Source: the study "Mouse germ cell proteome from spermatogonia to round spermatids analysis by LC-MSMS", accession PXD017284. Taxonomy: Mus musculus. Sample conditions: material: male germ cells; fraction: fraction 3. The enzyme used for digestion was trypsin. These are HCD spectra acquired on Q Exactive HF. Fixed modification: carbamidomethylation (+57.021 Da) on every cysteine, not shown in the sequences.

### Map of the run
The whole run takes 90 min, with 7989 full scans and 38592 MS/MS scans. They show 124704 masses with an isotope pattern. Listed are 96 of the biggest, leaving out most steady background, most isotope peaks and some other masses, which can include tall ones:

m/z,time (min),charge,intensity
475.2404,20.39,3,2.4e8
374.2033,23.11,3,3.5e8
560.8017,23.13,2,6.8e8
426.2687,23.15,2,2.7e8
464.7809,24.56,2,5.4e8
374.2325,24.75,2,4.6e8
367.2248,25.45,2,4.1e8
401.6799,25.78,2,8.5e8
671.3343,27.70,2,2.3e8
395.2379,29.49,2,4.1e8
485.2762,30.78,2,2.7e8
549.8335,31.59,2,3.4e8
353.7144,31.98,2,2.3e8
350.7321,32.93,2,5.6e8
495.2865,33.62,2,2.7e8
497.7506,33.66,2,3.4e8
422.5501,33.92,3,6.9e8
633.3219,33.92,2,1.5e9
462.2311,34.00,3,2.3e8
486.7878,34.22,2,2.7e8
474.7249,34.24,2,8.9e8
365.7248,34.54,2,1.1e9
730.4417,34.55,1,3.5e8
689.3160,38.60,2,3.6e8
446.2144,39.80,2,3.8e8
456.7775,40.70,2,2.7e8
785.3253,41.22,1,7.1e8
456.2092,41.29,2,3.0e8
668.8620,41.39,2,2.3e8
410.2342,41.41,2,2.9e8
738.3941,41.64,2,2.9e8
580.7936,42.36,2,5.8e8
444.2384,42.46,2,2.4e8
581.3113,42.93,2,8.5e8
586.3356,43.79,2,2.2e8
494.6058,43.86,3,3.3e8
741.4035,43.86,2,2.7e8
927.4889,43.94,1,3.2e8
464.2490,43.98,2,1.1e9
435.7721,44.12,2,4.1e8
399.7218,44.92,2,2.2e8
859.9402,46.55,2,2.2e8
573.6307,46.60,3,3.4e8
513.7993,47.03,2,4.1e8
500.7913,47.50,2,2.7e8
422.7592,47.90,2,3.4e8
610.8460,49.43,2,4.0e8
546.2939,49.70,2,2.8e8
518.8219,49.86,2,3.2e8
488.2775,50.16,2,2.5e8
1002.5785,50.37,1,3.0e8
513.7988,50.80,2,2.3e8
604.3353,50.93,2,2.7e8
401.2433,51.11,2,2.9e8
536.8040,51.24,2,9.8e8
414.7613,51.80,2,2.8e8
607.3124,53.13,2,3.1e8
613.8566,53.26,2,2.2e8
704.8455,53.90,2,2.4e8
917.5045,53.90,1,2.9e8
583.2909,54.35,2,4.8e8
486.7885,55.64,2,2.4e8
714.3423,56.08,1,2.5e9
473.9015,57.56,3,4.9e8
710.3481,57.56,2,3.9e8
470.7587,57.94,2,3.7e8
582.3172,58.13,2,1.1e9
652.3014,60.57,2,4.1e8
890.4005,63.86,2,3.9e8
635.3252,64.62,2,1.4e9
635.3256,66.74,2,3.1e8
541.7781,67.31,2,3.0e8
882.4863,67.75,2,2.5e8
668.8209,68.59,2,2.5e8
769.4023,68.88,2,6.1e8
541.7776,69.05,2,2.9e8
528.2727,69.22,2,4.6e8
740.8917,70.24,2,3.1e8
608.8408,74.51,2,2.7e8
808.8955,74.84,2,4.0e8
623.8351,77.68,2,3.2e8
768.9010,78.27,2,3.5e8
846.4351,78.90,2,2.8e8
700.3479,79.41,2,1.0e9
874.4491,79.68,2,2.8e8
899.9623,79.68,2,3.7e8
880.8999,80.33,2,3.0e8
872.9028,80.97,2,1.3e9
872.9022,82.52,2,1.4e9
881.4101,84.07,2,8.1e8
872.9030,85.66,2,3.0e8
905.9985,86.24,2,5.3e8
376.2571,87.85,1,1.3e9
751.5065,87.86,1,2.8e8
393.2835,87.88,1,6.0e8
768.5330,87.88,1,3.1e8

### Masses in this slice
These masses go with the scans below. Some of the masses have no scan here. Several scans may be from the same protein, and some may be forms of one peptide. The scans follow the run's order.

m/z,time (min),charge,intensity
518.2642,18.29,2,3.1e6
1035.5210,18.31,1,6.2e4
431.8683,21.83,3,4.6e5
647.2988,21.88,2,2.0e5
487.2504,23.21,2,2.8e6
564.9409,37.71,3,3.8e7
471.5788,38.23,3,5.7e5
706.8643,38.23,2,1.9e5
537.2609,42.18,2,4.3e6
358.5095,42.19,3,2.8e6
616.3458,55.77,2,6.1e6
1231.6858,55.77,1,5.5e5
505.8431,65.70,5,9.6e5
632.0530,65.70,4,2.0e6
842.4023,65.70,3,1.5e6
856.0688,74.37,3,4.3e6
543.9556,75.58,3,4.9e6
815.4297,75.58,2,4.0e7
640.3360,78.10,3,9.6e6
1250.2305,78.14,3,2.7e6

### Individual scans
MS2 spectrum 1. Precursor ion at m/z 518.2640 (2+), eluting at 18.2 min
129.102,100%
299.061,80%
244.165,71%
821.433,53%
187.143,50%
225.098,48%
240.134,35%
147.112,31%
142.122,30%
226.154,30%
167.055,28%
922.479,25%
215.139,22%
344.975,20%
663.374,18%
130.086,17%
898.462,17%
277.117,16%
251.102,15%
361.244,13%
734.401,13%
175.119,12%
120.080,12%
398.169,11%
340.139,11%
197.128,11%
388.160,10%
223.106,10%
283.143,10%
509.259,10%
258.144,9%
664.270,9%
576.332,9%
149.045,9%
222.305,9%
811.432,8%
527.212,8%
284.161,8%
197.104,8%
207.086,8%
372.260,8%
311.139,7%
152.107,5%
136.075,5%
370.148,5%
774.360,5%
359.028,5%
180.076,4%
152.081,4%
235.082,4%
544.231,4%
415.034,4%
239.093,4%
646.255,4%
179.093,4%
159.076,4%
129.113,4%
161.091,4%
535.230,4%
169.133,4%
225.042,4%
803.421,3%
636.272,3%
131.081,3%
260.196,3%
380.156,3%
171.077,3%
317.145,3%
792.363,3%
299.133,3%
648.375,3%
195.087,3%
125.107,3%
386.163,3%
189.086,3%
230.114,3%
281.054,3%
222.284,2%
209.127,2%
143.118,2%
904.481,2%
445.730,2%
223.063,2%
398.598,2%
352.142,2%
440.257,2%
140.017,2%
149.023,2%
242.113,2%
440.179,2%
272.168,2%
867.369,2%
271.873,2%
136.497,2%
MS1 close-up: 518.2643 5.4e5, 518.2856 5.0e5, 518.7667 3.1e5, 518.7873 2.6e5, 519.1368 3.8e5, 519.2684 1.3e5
Proposed peptide: HSYFEKPK
ID confidence: 0.99
Fragment ions: 120.080 (immonium F); 129.102 (y1-H2O); 130.086 (y1-NH3); 136.075 (immonium Y); 147.112 (y1); 197.104 (a2); 207.086 (b2-H2O); 225.098 (b2); 226.154 (y2-H2O); 244.165 (y2); 370.148 (b3-H2O); 372.260 (y3); 388.160 (b3); 398.169 (int. SYF); 440.179 (int. YFE); 509.259 (prec-H2O^2+); 527.212 (int. SYFE); 535.230 (b4); 636.272 (a5); 646.255 (b5-H2O); 648.375 (y5); 664.270 (b5); 774.360 (b6-H2O); 792.363 (b6); 811.432 (y6); 898.462 (y7)
Probable second peptide in the scan: ITSASSQTLK (2+, m/z 518.29): 215.139 (b2); 260.196 (y2); 361.244 (y3); 576.332 (y5); 734.401 (y7); 821.433 (y8); 922.479 (y9)

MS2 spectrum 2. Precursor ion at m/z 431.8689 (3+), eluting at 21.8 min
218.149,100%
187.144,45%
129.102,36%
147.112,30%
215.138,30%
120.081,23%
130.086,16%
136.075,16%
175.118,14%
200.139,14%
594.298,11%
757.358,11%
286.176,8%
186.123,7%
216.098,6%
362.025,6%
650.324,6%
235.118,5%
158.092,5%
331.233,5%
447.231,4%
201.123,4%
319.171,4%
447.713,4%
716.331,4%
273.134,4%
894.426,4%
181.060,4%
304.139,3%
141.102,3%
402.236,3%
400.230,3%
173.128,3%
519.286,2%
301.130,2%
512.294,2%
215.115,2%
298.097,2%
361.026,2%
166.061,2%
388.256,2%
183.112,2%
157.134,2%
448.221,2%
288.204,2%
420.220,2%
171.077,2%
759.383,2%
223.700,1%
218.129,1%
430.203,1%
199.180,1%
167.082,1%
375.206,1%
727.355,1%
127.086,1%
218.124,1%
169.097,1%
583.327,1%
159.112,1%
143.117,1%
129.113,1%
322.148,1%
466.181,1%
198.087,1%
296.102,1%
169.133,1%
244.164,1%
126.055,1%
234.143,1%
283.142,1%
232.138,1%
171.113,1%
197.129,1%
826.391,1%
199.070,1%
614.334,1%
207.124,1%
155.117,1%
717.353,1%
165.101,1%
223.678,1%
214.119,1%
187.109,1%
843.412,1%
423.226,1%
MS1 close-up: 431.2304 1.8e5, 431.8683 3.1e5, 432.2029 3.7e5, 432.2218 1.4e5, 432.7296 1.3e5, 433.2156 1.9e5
Proposed peptide: SQSPHYFQSGR
ID confidence: 0.99
Fragment ions: 120.081 (immonium F); 129.113 (immonium R); 136.075 (immonium Y); 158.092 (y1-NH3); 175.118 (y1); 198.087 (b2-H2O); 199.070 (b2-NH3); 215.115 (y2-NH3); 216.098 (b2); 232.138 (y2); 304.139 (int. SPH-H2O); 319.171 (y3); 322.148 (int. SPH); 430.203 (y4-NH3); 447.231 (y4); 447.713 (y7^2+); 594.298 (y5); 757.358 (y6); 894.426 (y7)

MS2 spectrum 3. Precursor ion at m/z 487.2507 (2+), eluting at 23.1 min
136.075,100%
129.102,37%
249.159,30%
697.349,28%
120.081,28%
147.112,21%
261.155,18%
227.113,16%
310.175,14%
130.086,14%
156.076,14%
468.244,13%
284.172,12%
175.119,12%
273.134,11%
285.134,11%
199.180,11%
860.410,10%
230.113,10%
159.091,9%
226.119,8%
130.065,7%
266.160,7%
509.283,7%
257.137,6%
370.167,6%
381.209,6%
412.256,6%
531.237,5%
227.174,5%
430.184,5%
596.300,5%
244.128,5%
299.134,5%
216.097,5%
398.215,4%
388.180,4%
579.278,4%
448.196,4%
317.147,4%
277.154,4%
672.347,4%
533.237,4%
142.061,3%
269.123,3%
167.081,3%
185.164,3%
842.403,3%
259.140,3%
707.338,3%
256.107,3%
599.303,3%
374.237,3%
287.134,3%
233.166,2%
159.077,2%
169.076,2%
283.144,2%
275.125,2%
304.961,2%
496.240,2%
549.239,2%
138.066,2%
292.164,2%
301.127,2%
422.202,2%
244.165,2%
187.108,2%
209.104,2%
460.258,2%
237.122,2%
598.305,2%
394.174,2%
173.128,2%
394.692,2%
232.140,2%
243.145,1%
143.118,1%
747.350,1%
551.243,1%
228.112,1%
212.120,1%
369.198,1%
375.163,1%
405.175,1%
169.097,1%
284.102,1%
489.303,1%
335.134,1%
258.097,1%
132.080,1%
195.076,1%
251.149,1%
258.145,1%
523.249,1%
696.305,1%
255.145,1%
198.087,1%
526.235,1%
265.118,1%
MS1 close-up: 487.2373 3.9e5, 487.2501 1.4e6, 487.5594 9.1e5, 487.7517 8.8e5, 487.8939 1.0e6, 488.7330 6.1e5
Proposed peptide: LYTQSAYK
ID confidence: 0.99
Fragment ions: 129.102 (y1-H2O); 130.086 (y1-NH3); 136.075 (immonium Y); 147.112 (y1); 159.077 (int. SA); 198.087 (int. QS-H2O); 216.097 (int. QS); 230.113 (int. TQ); 237.122 (int. YT-CO); 249.159 (a2); 259.140 (b2-H2O); 265.118 (int. YT); 269.123 (int. QSA-H2O); 277.154 (b2); 287.134 (int. QSA); 292.164 (y2-H2O); 299.134 (int. TQS-H2O); 310.175 (y2); 317.147 (int. TQS); 381.209 (y3); 388.180 (int. TQSA); 468.244 (y4); 579.278 (y5-NH3); 596.300 (y5); 697.349 (y6); 842.403 (y7-H2O); 860.410 (y7)

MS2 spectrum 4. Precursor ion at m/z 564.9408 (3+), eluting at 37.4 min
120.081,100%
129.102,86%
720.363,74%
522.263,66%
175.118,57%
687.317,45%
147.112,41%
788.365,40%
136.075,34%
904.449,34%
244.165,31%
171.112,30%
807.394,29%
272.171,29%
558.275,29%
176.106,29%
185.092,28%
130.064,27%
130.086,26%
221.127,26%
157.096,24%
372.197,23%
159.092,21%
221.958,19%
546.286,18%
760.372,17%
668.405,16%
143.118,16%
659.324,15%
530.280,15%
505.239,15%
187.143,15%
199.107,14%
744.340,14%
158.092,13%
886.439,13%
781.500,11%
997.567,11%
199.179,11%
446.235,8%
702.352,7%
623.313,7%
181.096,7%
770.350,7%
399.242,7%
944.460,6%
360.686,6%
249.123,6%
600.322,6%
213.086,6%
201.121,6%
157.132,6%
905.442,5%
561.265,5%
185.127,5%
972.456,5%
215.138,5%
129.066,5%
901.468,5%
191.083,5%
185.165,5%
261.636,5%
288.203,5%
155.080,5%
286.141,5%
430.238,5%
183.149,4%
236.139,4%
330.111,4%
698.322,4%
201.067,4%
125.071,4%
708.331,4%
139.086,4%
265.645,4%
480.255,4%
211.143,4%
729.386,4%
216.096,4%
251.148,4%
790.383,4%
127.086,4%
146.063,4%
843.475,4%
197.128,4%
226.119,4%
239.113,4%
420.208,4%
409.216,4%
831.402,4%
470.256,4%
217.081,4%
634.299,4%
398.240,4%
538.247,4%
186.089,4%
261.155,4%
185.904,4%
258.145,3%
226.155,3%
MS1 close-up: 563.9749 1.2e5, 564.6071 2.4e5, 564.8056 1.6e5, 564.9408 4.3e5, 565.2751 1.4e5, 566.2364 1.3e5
Proposed peptide: RSQWETPSPTPSYR as its M+1 isotope
ID confidence: 0.99
Fragment ions: 136.075 (immonium Y); 158.092 (y1-NH3); 159.092 (immonium W); 175.118 (y1); 261.636 (y4^2+); 360.686 (y6^2+); 372.197 (b3); 505.239 (y4-NH3); 522.263 (y4); 530.280 (a4); 558.275 (b4); 623.313 (y5); 634.299 (b11^2+); 659.324 (a5); 687.317 (b5); 702.352 (y6-H2O); 720.363 (y6); 760.372 (a6); 770.350 (b6-H2O); 788.365 (b6); 807.394 (y7); 886.439 (y8-H2O); 904.449 (y8); 944.460 (a8); 972.456 (b8)

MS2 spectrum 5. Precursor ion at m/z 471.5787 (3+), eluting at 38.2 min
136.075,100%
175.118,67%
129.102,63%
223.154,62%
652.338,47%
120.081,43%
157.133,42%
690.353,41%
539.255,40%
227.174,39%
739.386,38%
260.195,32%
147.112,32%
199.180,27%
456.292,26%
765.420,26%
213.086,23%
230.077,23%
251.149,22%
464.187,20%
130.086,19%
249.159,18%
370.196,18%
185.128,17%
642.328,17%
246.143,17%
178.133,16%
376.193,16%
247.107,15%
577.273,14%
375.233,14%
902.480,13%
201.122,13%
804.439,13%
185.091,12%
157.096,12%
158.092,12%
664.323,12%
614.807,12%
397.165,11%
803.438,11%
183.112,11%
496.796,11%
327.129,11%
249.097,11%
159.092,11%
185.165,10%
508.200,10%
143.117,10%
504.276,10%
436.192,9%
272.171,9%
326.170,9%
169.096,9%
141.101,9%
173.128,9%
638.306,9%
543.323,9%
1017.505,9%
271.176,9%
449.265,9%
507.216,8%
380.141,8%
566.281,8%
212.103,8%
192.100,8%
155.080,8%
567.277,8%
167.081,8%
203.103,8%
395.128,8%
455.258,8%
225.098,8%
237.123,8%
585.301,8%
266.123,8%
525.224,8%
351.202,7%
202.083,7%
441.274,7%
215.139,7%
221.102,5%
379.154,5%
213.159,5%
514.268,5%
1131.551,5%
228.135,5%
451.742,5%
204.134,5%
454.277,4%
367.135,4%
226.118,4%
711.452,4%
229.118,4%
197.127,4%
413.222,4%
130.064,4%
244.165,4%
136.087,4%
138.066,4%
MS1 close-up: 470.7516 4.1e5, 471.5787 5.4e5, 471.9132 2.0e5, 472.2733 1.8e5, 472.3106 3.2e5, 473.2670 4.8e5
Proposed peptide: LAPNDHLLYSNR
ID confidence: 0.99
Fragment ions: 136.075 (immonium Y); 157.133 (a2); 158.092 (y1-NH3); 175.118 (y1); 185.128 (b2); 327.129 (int. PND); 367.135 (int. NDH); 376.193 (y3); 451.742 (y7^2+); 464.187 (int. PNDH); 539.255 (y4); 566.281 (y9^2+); 577.273 (int. PNDHL); 614.807 (y10^2+); 652.338 (y5); 690.353 (int. PNDHLL); 765.420 (y6); 902.480 (y7); 1017.505 (y8); 1131.551 (y9)

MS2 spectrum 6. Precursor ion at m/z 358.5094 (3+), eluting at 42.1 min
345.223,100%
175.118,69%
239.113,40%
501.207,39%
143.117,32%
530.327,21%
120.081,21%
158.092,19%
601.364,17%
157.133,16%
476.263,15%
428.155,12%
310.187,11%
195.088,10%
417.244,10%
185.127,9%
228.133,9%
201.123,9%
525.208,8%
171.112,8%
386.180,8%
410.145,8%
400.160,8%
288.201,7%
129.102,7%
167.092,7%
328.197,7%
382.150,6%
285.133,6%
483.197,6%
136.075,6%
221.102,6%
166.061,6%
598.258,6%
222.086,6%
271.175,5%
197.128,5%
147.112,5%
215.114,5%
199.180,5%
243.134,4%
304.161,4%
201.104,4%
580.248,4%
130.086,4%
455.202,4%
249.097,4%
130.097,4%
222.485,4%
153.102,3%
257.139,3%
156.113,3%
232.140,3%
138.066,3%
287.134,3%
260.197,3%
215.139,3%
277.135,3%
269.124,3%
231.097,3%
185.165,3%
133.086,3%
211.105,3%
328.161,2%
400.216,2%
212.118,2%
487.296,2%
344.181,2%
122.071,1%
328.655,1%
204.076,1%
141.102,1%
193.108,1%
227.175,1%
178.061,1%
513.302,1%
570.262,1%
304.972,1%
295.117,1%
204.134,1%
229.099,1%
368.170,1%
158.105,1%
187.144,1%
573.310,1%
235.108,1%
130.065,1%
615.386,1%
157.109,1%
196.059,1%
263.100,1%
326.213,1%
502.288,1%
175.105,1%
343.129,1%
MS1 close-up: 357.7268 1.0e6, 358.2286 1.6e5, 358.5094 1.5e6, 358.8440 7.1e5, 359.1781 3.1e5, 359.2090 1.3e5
Proposed peptide: THFDPMGIR
ID confidence: 0.99
Fragment ions: 120.081 (immonium F); 143.117 (int. GI-CO); 157.109 (y1-H2O); 158.092 (y1-NH3); 171.112 (int. GI); 175.118 (y1); 201.104 (int. PM-CO); 221.102 (b2-H2O); 229.099 (int. PM); 235.108 (int. FD-CO); 239.113 (b2); 257.139 (int. HF-CO); 263.100 (int. FD); 271.175 (y2-NH3); 285.133 (int. HF); 288.201 (y2); 328.197 (y3-NH3); 345.223 (y3); 368.170 (b3-H2O); 386.180 (b3); 400.160 (int. HFD); 476.263 (y4); 483.197 (b4-H2O); 501.207 (b4); 570.262 (a5); 573.310 (y5); 580.248 (b5-H2O); 598.258 (b5)

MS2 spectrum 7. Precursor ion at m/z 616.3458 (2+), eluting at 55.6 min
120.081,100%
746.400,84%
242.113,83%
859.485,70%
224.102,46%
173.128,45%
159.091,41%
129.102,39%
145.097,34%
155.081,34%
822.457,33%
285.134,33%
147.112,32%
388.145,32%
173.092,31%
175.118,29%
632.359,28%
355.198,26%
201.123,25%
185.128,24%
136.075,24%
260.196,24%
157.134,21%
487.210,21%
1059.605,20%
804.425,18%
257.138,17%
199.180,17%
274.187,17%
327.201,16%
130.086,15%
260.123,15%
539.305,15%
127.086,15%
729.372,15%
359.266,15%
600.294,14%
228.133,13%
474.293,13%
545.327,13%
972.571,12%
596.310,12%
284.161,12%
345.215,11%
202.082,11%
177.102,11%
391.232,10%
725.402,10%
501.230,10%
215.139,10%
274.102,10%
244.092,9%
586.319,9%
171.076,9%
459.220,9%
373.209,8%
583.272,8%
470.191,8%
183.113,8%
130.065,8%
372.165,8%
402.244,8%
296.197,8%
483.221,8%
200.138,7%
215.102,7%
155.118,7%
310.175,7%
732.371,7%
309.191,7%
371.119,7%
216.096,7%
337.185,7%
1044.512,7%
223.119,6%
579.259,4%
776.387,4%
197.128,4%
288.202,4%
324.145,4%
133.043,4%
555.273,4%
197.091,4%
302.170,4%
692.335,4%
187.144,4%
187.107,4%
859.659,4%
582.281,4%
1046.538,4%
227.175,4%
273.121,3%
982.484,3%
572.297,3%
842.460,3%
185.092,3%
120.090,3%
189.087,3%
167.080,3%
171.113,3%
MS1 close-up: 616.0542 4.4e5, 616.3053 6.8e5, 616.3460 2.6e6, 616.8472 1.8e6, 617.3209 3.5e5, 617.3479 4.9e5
Proposed peptide: ATSLINSADVLK
ID confidence: 0.99
Fragment ions: 129.102 (y1-H2O); 130.086 (y1-NH3); 145.097 (a2); 147.112 (y1); 155.081 (b2-H2O); 173.092 (b2); 242.113 (b3-H2O); 260.123 (b3); 260.196 (y2); 273.121 (int. NSA); 274.102 (int. SAD); 284.161 (int. TSL-H2O); 302.170 (int. TSL); 345.215 (a4); 355.198 (b4-H2O); 359.266 (y3); 373.209 (b4); 388.145 (int. NSAD); 474.293 (y4); 545.327 (y5); 632.359 (y6); 729.372 (y7-NH3); 746.400 (y7); 842.460 (y8-NH3); 859.485 (y8); 972.571 (y9); 1059.605 (y10)

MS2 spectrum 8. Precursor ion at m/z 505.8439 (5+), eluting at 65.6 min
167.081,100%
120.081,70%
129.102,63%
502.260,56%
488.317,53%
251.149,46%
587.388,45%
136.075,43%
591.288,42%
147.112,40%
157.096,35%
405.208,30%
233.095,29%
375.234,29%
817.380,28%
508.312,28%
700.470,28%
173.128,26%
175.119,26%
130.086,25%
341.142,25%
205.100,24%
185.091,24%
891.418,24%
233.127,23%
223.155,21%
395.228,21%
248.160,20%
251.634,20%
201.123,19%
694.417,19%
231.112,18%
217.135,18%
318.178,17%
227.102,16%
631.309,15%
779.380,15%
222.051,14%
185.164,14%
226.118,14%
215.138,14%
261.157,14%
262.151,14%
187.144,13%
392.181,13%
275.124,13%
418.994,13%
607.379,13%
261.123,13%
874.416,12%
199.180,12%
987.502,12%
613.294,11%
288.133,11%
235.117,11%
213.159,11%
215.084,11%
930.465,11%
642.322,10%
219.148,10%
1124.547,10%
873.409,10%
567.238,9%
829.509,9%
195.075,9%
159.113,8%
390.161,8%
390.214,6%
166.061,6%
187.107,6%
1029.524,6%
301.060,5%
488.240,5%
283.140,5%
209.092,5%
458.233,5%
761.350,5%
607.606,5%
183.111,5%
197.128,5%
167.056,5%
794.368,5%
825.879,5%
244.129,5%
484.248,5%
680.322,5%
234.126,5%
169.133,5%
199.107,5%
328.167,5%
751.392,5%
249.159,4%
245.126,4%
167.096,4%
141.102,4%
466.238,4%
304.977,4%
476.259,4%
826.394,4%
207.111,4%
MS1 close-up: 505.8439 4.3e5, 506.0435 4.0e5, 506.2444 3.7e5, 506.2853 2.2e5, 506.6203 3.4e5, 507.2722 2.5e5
Proposed peptide: EMITMLHYDLLHHPYEPSGNK
ID confidence: 0.90
Fragment ions: 129.102 (y1-H2O); 130.086 (y1-NH3); 136.075 (immonium Y); 147.112 (y1); 233.095 (a2); 244.129 (y2-NH3); 251.634 (y5^2+); 261.157 (y2); 318.178 (y3); 392.181 (int. YDL); 405.208 (y4); 484.248 (y5-H2O); 502.260 (y5); 613.294 (y6-H2O); 794.368 (y7); 826.394 (y14-H2O^2+); 873.409 (y8-H2O); 891.418 (y8); 1124.547 (y19-NH3^2+)
Probable second peptide in the scan: HLPGADPELVLLSR (3+, m/z 506.29): 175.119 (y1); 251.149 (b2); 262.151 (y2); 375.234 (y3); 476.259 (b5); 488.317 (y4); 587.388 (y5); 591.288 (b6); 700.470 (y6); 817.380 (b8); 829.509 (y7); 930.465 (b9)

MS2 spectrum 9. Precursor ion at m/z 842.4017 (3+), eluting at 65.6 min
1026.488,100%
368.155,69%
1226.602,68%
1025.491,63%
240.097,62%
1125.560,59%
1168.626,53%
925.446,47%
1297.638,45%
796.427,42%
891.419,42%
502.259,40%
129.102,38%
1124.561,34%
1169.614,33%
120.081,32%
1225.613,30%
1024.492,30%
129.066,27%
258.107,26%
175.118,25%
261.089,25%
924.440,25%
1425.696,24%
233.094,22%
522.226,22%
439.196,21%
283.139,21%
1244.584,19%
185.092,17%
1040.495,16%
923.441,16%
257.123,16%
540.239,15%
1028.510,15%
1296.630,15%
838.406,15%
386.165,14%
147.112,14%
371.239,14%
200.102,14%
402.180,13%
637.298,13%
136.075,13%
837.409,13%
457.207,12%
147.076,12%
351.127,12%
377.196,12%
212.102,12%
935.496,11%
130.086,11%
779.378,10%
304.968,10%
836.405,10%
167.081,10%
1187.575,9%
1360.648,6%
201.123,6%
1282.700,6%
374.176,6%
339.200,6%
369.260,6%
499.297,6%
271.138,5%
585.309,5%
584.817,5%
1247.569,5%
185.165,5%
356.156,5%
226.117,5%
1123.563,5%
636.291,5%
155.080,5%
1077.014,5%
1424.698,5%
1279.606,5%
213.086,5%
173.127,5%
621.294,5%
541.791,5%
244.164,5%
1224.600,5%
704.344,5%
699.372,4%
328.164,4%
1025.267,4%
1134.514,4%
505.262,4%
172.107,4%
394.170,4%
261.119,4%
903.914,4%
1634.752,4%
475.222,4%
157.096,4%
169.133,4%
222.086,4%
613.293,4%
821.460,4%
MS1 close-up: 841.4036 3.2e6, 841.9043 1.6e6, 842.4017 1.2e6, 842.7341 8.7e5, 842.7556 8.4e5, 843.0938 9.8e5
Same neutral mass as scan 8, at another charge and at about the same time. Recurring here: scan 8's y1, y5 and y8.
Proposed peptide: EMITMLHYDLLHHPYEPSGNK
ID confidence: 0.99
Fragment ions: 129.102 (y1-H2O); 130.086 (y1-NH3); 136.075 (immonium Y); 147.112 (y1); 233.094 (a2); 261.089 (b2); 356.156 (b3-H2O); 374.176 (b3); 457.207 (b4-H2O); 475.222 (b4); 502.259 (y5); 613.293 (y6-H2O); 836.405 (prec-H2O^3+); 838.406 (b7-H2O); 891.419 (y8); 903.914 (y15^2+); 1124.561 (y19-NH3^2+); 1134.514 (b9); 1247.569 (b10); 1360.648 (b11); 1634.752 (b13)
Probable second peptide in the scan: VLRPPGGGSNFSLGFDEPAEQPVR (3+, m/z 842.76): 175.118 (y1); 369.260 (b3); 371.239 (y3); 499.297 (y4); 699.372 (y6); 796.427 (y7); 821.460 (b9); 935.496 (b10); 1040.495 (y9); 1244.584 (y11)

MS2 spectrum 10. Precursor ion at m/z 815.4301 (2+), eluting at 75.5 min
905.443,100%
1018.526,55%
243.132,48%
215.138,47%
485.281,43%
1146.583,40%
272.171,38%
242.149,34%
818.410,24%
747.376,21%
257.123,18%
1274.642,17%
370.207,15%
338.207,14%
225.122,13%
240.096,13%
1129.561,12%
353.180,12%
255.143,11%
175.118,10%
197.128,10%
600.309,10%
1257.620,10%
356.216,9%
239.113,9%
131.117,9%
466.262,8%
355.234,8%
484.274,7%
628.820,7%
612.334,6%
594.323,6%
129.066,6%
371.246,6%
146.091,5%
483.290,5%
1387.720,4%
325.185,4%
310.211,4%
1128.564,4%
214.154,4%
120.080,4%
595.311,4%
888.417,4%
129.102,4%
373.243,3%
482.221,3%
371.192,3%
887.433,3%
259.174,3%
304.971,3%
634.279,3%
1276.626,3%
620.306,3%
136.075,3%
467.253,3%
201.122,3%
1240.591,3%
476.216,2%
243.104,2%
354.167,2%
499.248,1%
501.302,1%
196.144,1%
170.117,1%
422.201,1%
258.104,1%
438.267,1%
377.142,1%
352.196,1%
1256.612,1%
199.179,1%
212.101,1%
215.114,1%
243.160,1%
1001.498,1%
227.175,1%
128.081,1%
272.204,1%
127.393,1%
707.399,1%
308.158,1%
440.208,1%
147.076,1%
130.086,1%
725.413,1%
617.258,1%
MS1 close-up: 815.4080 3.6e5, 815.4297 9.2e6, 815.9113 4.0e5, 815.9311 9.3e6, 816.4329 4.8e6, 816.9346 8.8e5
Proposed peptide: ELLQQISAFDNVPR
ID confidence: 0.99
Fragment ions: 120.080 (immonium F); 175.118 (y1); 197.128 (int. VP); 199.179 (int. LL-CO); 201.122 (int. IS); 214.154 (int. LQ-CO); 215.138 (a2); 225.122 (b2-H2O); 227.175 (int. LL); 242.149 (int. LQ); 243.132 (b2); 255.143 (y2-NH3); 257.123 (int. QQ); 272.171 (y2); 338.207 (b3-H2O); 355.234 (int. LLQ); 356.216 (b3); 370.207 (int. LQQ); 377.142 (int. FDN); 466.262 (b4-H2O); 483.290 (int. LLQQ); 484.274 (b4); 485.281 (y4); 594.323 (b5-H2O); 595.311 (b5-NH3); 600.309 (y5); 612.334 (b5); 628.820 (y11-H2O^2+); 707.399 (b6-H2O); 725.413 (b6); 747.376 (y6); 818.410 (y7); 887.433 (y8-H2O); 888.417 (y8-NH3); 905.443 (y8); 1001.498 (y9-NH3); 1018.526 (y9); 1129.561 (y10-NH3); 1146.583 (y10); 1257.620 (y11-NH3); 1274.642 (y11); 1387.720 (y12)

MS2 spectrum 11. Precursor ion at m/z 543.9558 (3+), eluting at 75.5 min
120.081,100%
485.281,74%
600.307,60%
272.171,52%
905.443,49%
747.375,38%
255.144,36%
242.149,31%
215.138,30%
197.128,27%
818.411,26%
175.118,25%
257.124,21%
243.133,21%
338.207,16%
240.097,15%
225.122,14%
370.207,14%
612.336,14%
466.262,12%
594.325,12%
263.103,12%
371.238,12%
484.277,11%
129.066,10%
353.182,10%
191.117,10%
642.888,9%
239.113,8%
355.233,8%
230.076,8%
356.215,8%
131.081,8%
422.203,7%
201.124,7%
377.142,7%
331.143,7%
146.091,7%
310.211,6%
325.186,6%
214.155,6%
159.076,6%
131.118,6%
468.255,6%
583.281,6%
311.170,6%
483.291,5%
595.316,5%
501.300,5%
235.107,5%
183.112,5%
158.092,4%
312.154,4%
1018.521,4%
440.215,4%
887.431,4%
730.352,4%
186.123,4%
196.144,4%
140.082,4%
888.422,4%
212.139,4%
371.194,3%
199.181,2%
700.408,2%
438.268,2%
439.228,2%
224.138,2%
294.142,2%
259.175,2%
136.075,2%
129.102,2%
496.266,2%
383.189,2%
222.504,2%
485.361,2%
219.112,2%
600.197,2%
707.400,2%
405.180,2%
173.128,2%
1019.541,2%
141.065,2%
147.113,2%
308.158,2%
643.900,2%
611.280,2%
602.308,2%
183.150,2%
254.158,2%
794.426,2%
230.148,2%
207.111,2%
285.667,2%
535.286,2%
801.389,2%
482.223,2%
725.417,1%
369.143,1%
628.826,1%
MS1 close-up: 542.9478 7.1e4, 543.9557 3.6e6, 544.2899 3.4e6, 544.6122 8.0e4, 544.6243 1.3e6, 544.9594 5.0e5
Same neutral mass as scan 10, at another charge and at about the same time. Recurring here: that scan's y1, y2, y4, y5, y6, y7, y8 and y9.
Proposed peptide: ELLQQISAFDNVPR
ID confidence: 0.99
Fragment ions: 120.081 (immonium F); 131.081 (int. SA-CO); 141.065 (int. SA-H2O); 158.092 (y1-NH3); 159.076 (int. SA); 173.128 (int. IS-CO); 175.118 (y1); 183.112 (int. IS-H2O); 186.123 (y3^2+); 191.117 (int. AF-CO); 197.128 (int. VP); 201.124 (int. IS); 214.155 (int. LQ-CO); 215.138 (a2); 219.112 (int. AF); 225.122 (b2-H2O); 230.076 (int. DN); 235.107 (int. FD-CO); 242.149 (int. LQ); 243.133 (b2); 254.158 (y2-H2O); 255.144 (y2-NH3); 257.124 (int. QQ); 263.103 (int. FD); 272.171 (y2); 311.170 (int. NVP); 338.207 (b3-H2O); 355.233 (int. LLQ); 356.215 (b3); 370.207 (int. LQQ); 371.238 (y3); 377.142 (int. FDN); 466.262 (b4-H2O); 468.255 (y4-NH3); 483.291 (int. LLQQ); 484.277 (b4); 485.281 (y4); 583.281 (y5-NH3); 594.325 (b5-H2O); 600.307 (y5); 612.336 (b5); 628.826 (y11-H2O^2+); 707.400 (b6-H2O); 725.417 (b6); 730.352 (y6-NH3); 747.375 (y6); 801.389 (y7-NH3); 818.411 (y7); 887.431 (y8-H2O); 888.422 (y8-NH3); 905.443 (y8); 1018.521 (y9)

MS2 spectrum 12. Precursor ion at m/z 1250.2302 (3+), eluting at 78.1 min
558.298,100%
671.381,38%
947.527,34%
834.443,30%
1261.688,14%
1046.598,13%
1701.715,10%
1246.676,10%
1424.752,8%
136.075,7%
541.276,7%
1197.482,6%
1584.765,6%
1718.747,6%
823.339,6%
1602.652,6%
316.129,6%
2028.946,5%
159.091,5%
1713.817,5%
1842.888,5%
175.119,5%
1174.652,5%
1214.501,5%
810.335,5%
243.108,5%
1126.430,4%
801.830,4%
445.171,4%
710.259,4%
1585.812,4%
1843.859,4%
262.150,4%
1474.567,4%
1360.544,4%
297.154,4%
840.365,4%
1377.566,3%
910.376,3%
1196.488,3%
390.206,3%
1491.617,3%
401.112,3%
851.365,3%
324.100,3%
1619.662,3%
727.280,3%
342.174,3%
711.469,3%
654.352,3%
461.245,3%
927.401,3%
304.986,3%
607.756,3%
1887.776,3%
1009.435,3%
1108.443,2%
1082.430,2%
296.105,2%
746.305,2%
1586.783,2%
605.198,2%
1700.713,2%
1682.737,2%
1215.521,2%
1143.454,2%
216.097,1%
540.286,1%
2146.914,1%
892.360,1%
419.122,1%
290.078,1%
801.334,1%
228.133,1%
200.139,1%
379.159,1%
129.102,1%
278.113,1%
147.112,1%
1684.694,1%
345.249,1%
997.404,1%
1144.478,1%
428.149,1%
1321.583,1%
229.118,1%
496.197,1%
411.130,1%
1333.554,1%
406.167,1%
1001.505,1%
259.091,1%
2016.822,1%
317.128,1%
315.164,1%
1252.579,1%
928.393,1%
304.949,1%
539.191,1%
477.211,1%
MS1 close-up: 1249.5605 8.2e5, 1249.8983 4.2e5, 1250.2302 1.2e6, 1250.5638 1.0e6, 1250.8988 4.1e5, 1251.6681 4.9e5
Proposed peptide: QGMSHGELSSEAYNQVWEECYSQVLYLPAQSR as its M+2 isotope
ID confidence: 0.99
Fragment ions: 136.075 (immonium Y); 159.091 (immonium W); 175.119 (y1); 200.139 (int. QV-CO); 216.097 (int. SQ); 228.133 (int. QV); 243.108 (int. NQ); 259.091 (int. EE); 262.150 (y2); 278.113 (int. YN); 290.078 (int. EC); 296.105 (int. CY-CO); 297.154 (int. PAQ); 315.164 (int. SQV); 316.129 (int. WE); 317.128 (b3); 324.100 (int. CY); 342.174 (int. NQV); 379.159 (int. YSQ); 390.206 (y3); 401.112 (int. EEC-H2O); 406.167 (int. YNQ); 411.130 (int. CYS); 419.122 (int. EEC); 445.171 (int. WEE); 461.245 (y4); 539.191 (int. CYSQ); 540.286 (y5-H2O); 541.276 (y5-NH3); 558.298 (y5); 605.198 (int. WEEC); 607.756 (b12^2+); 654.352 (y6-NH3); 671.381 (y6); 710.259 (b7-NH3); 727.280 (b7); 746.305 (b14^2+); 801.334 (b15-H2O^2+); 801.830 (b15-NH3^2+); 810.335 (b15^2+); 823.339 (b8-NH3); 834.443 (y7); 840.365 (b8); 851.365 (b16-NH3^2+); 910.376 (b9-NH3); 927.401 (b9); 947.527 (y8); 997.404 (b10-NH3); 1046.598 (y9); 1126.430 (b11-NH3); 1143.454 (b11); 1174.652 (y10); 1196.488 (b12-H2O); 1197.482 (b12-NH3); 1214.501 (b12); 1261.688 (y11); 1360.544 (b13-NH3); 1377.566 (b13); 1424.752 (y12); 1474.567 (b14-NH3); 1491.617 (b14); 1584.765 (y13); 1602.652 (b15-NH3); 1619.662 (b15); 1700.713 (b16-H2O); 1701.715 (b16-NH3); 1713.817 (y14); 1718.747 (b16); 1842.888 (y15); 1887.776 (b17-NH3); 2016.822 (b18-NH3); 2028.946 (y16)

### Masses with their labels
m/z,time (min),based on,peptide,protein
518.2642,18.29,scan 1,HSYFEKPK,Ik
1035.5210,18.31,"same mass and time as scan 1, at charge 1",HSYFEKPK,Ik
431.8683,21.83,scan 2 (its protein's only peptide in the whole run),SQSPHYFQSGR,Gpatch8 (rests on one peptide)
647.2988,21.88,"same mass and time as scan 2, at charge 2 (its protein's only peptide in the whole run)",SQSPHYFQSGR,Gpatch8 (rests on one peptide)
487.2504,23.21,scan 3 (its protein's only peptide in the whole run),LYTQSAYK,Dhx38 (rests on one peptide)
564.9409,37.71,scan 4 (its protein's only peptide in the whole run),RSQWETPSPTPSYR as its M+1 isotope,Dhx38 (rests on one peptide)
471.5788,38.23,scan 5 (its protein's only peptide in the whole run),LAPNDHLLYSNR,Lonrf3 (rests on one peptide)
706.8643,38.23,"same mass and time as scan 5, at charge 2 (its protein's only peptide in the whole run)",LAPNDHLLYSNR,Lonrf3 (rests on one peptide)
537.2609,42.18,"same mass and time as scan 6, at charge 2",THFDPMGIR,Trmt1l
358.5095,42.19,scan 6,THFDPMGIR,Trmt1l
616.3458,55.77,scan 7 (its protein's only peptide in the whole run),ATSLINSADVLK,Polr3g (rests on one peptide)
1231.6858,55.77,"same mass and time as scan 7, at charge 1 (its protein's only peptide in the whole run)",ATSLINSADVLK,Polr3g (rests on one peptide)
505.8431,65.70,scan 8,EMITMLHYDLLHHPYEPSGNK,Cdc5l
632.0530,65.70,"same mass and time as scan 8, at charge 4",EMITMLHYDLLHHPYEPSGNK,Cdc5l
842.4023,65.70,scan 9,EMITMLHYDLLHHPYEPSGNK,Cdc5l
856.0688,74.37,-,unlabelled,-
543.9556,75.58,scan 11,ELLQQISAFDNVPR,Lyar
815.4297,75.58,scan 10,ELLQQISAFDNVPR,Lyar
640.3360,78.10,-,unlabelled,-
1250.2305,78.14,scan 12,QGMSHGELSSEAYNQVWEECYSQVLYLPAQSR as its M+2 isotope,Cdc5l

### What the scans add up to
- Scans 3 and 4: 2 peptides of Pre-mRNA-splicing factor ATP-dependent RNA helicase PRP16 (Dhx38, Q80X98). These scans cover residues 228-241 and 869-876 of its 1228 residues.
- Scans 8, 9 and 12: 2 peptides of Cell division cycle 5-like protein (Cdc5l, Q6A068). These scans cover residues 578-598 and 645-676 of its 802 residues.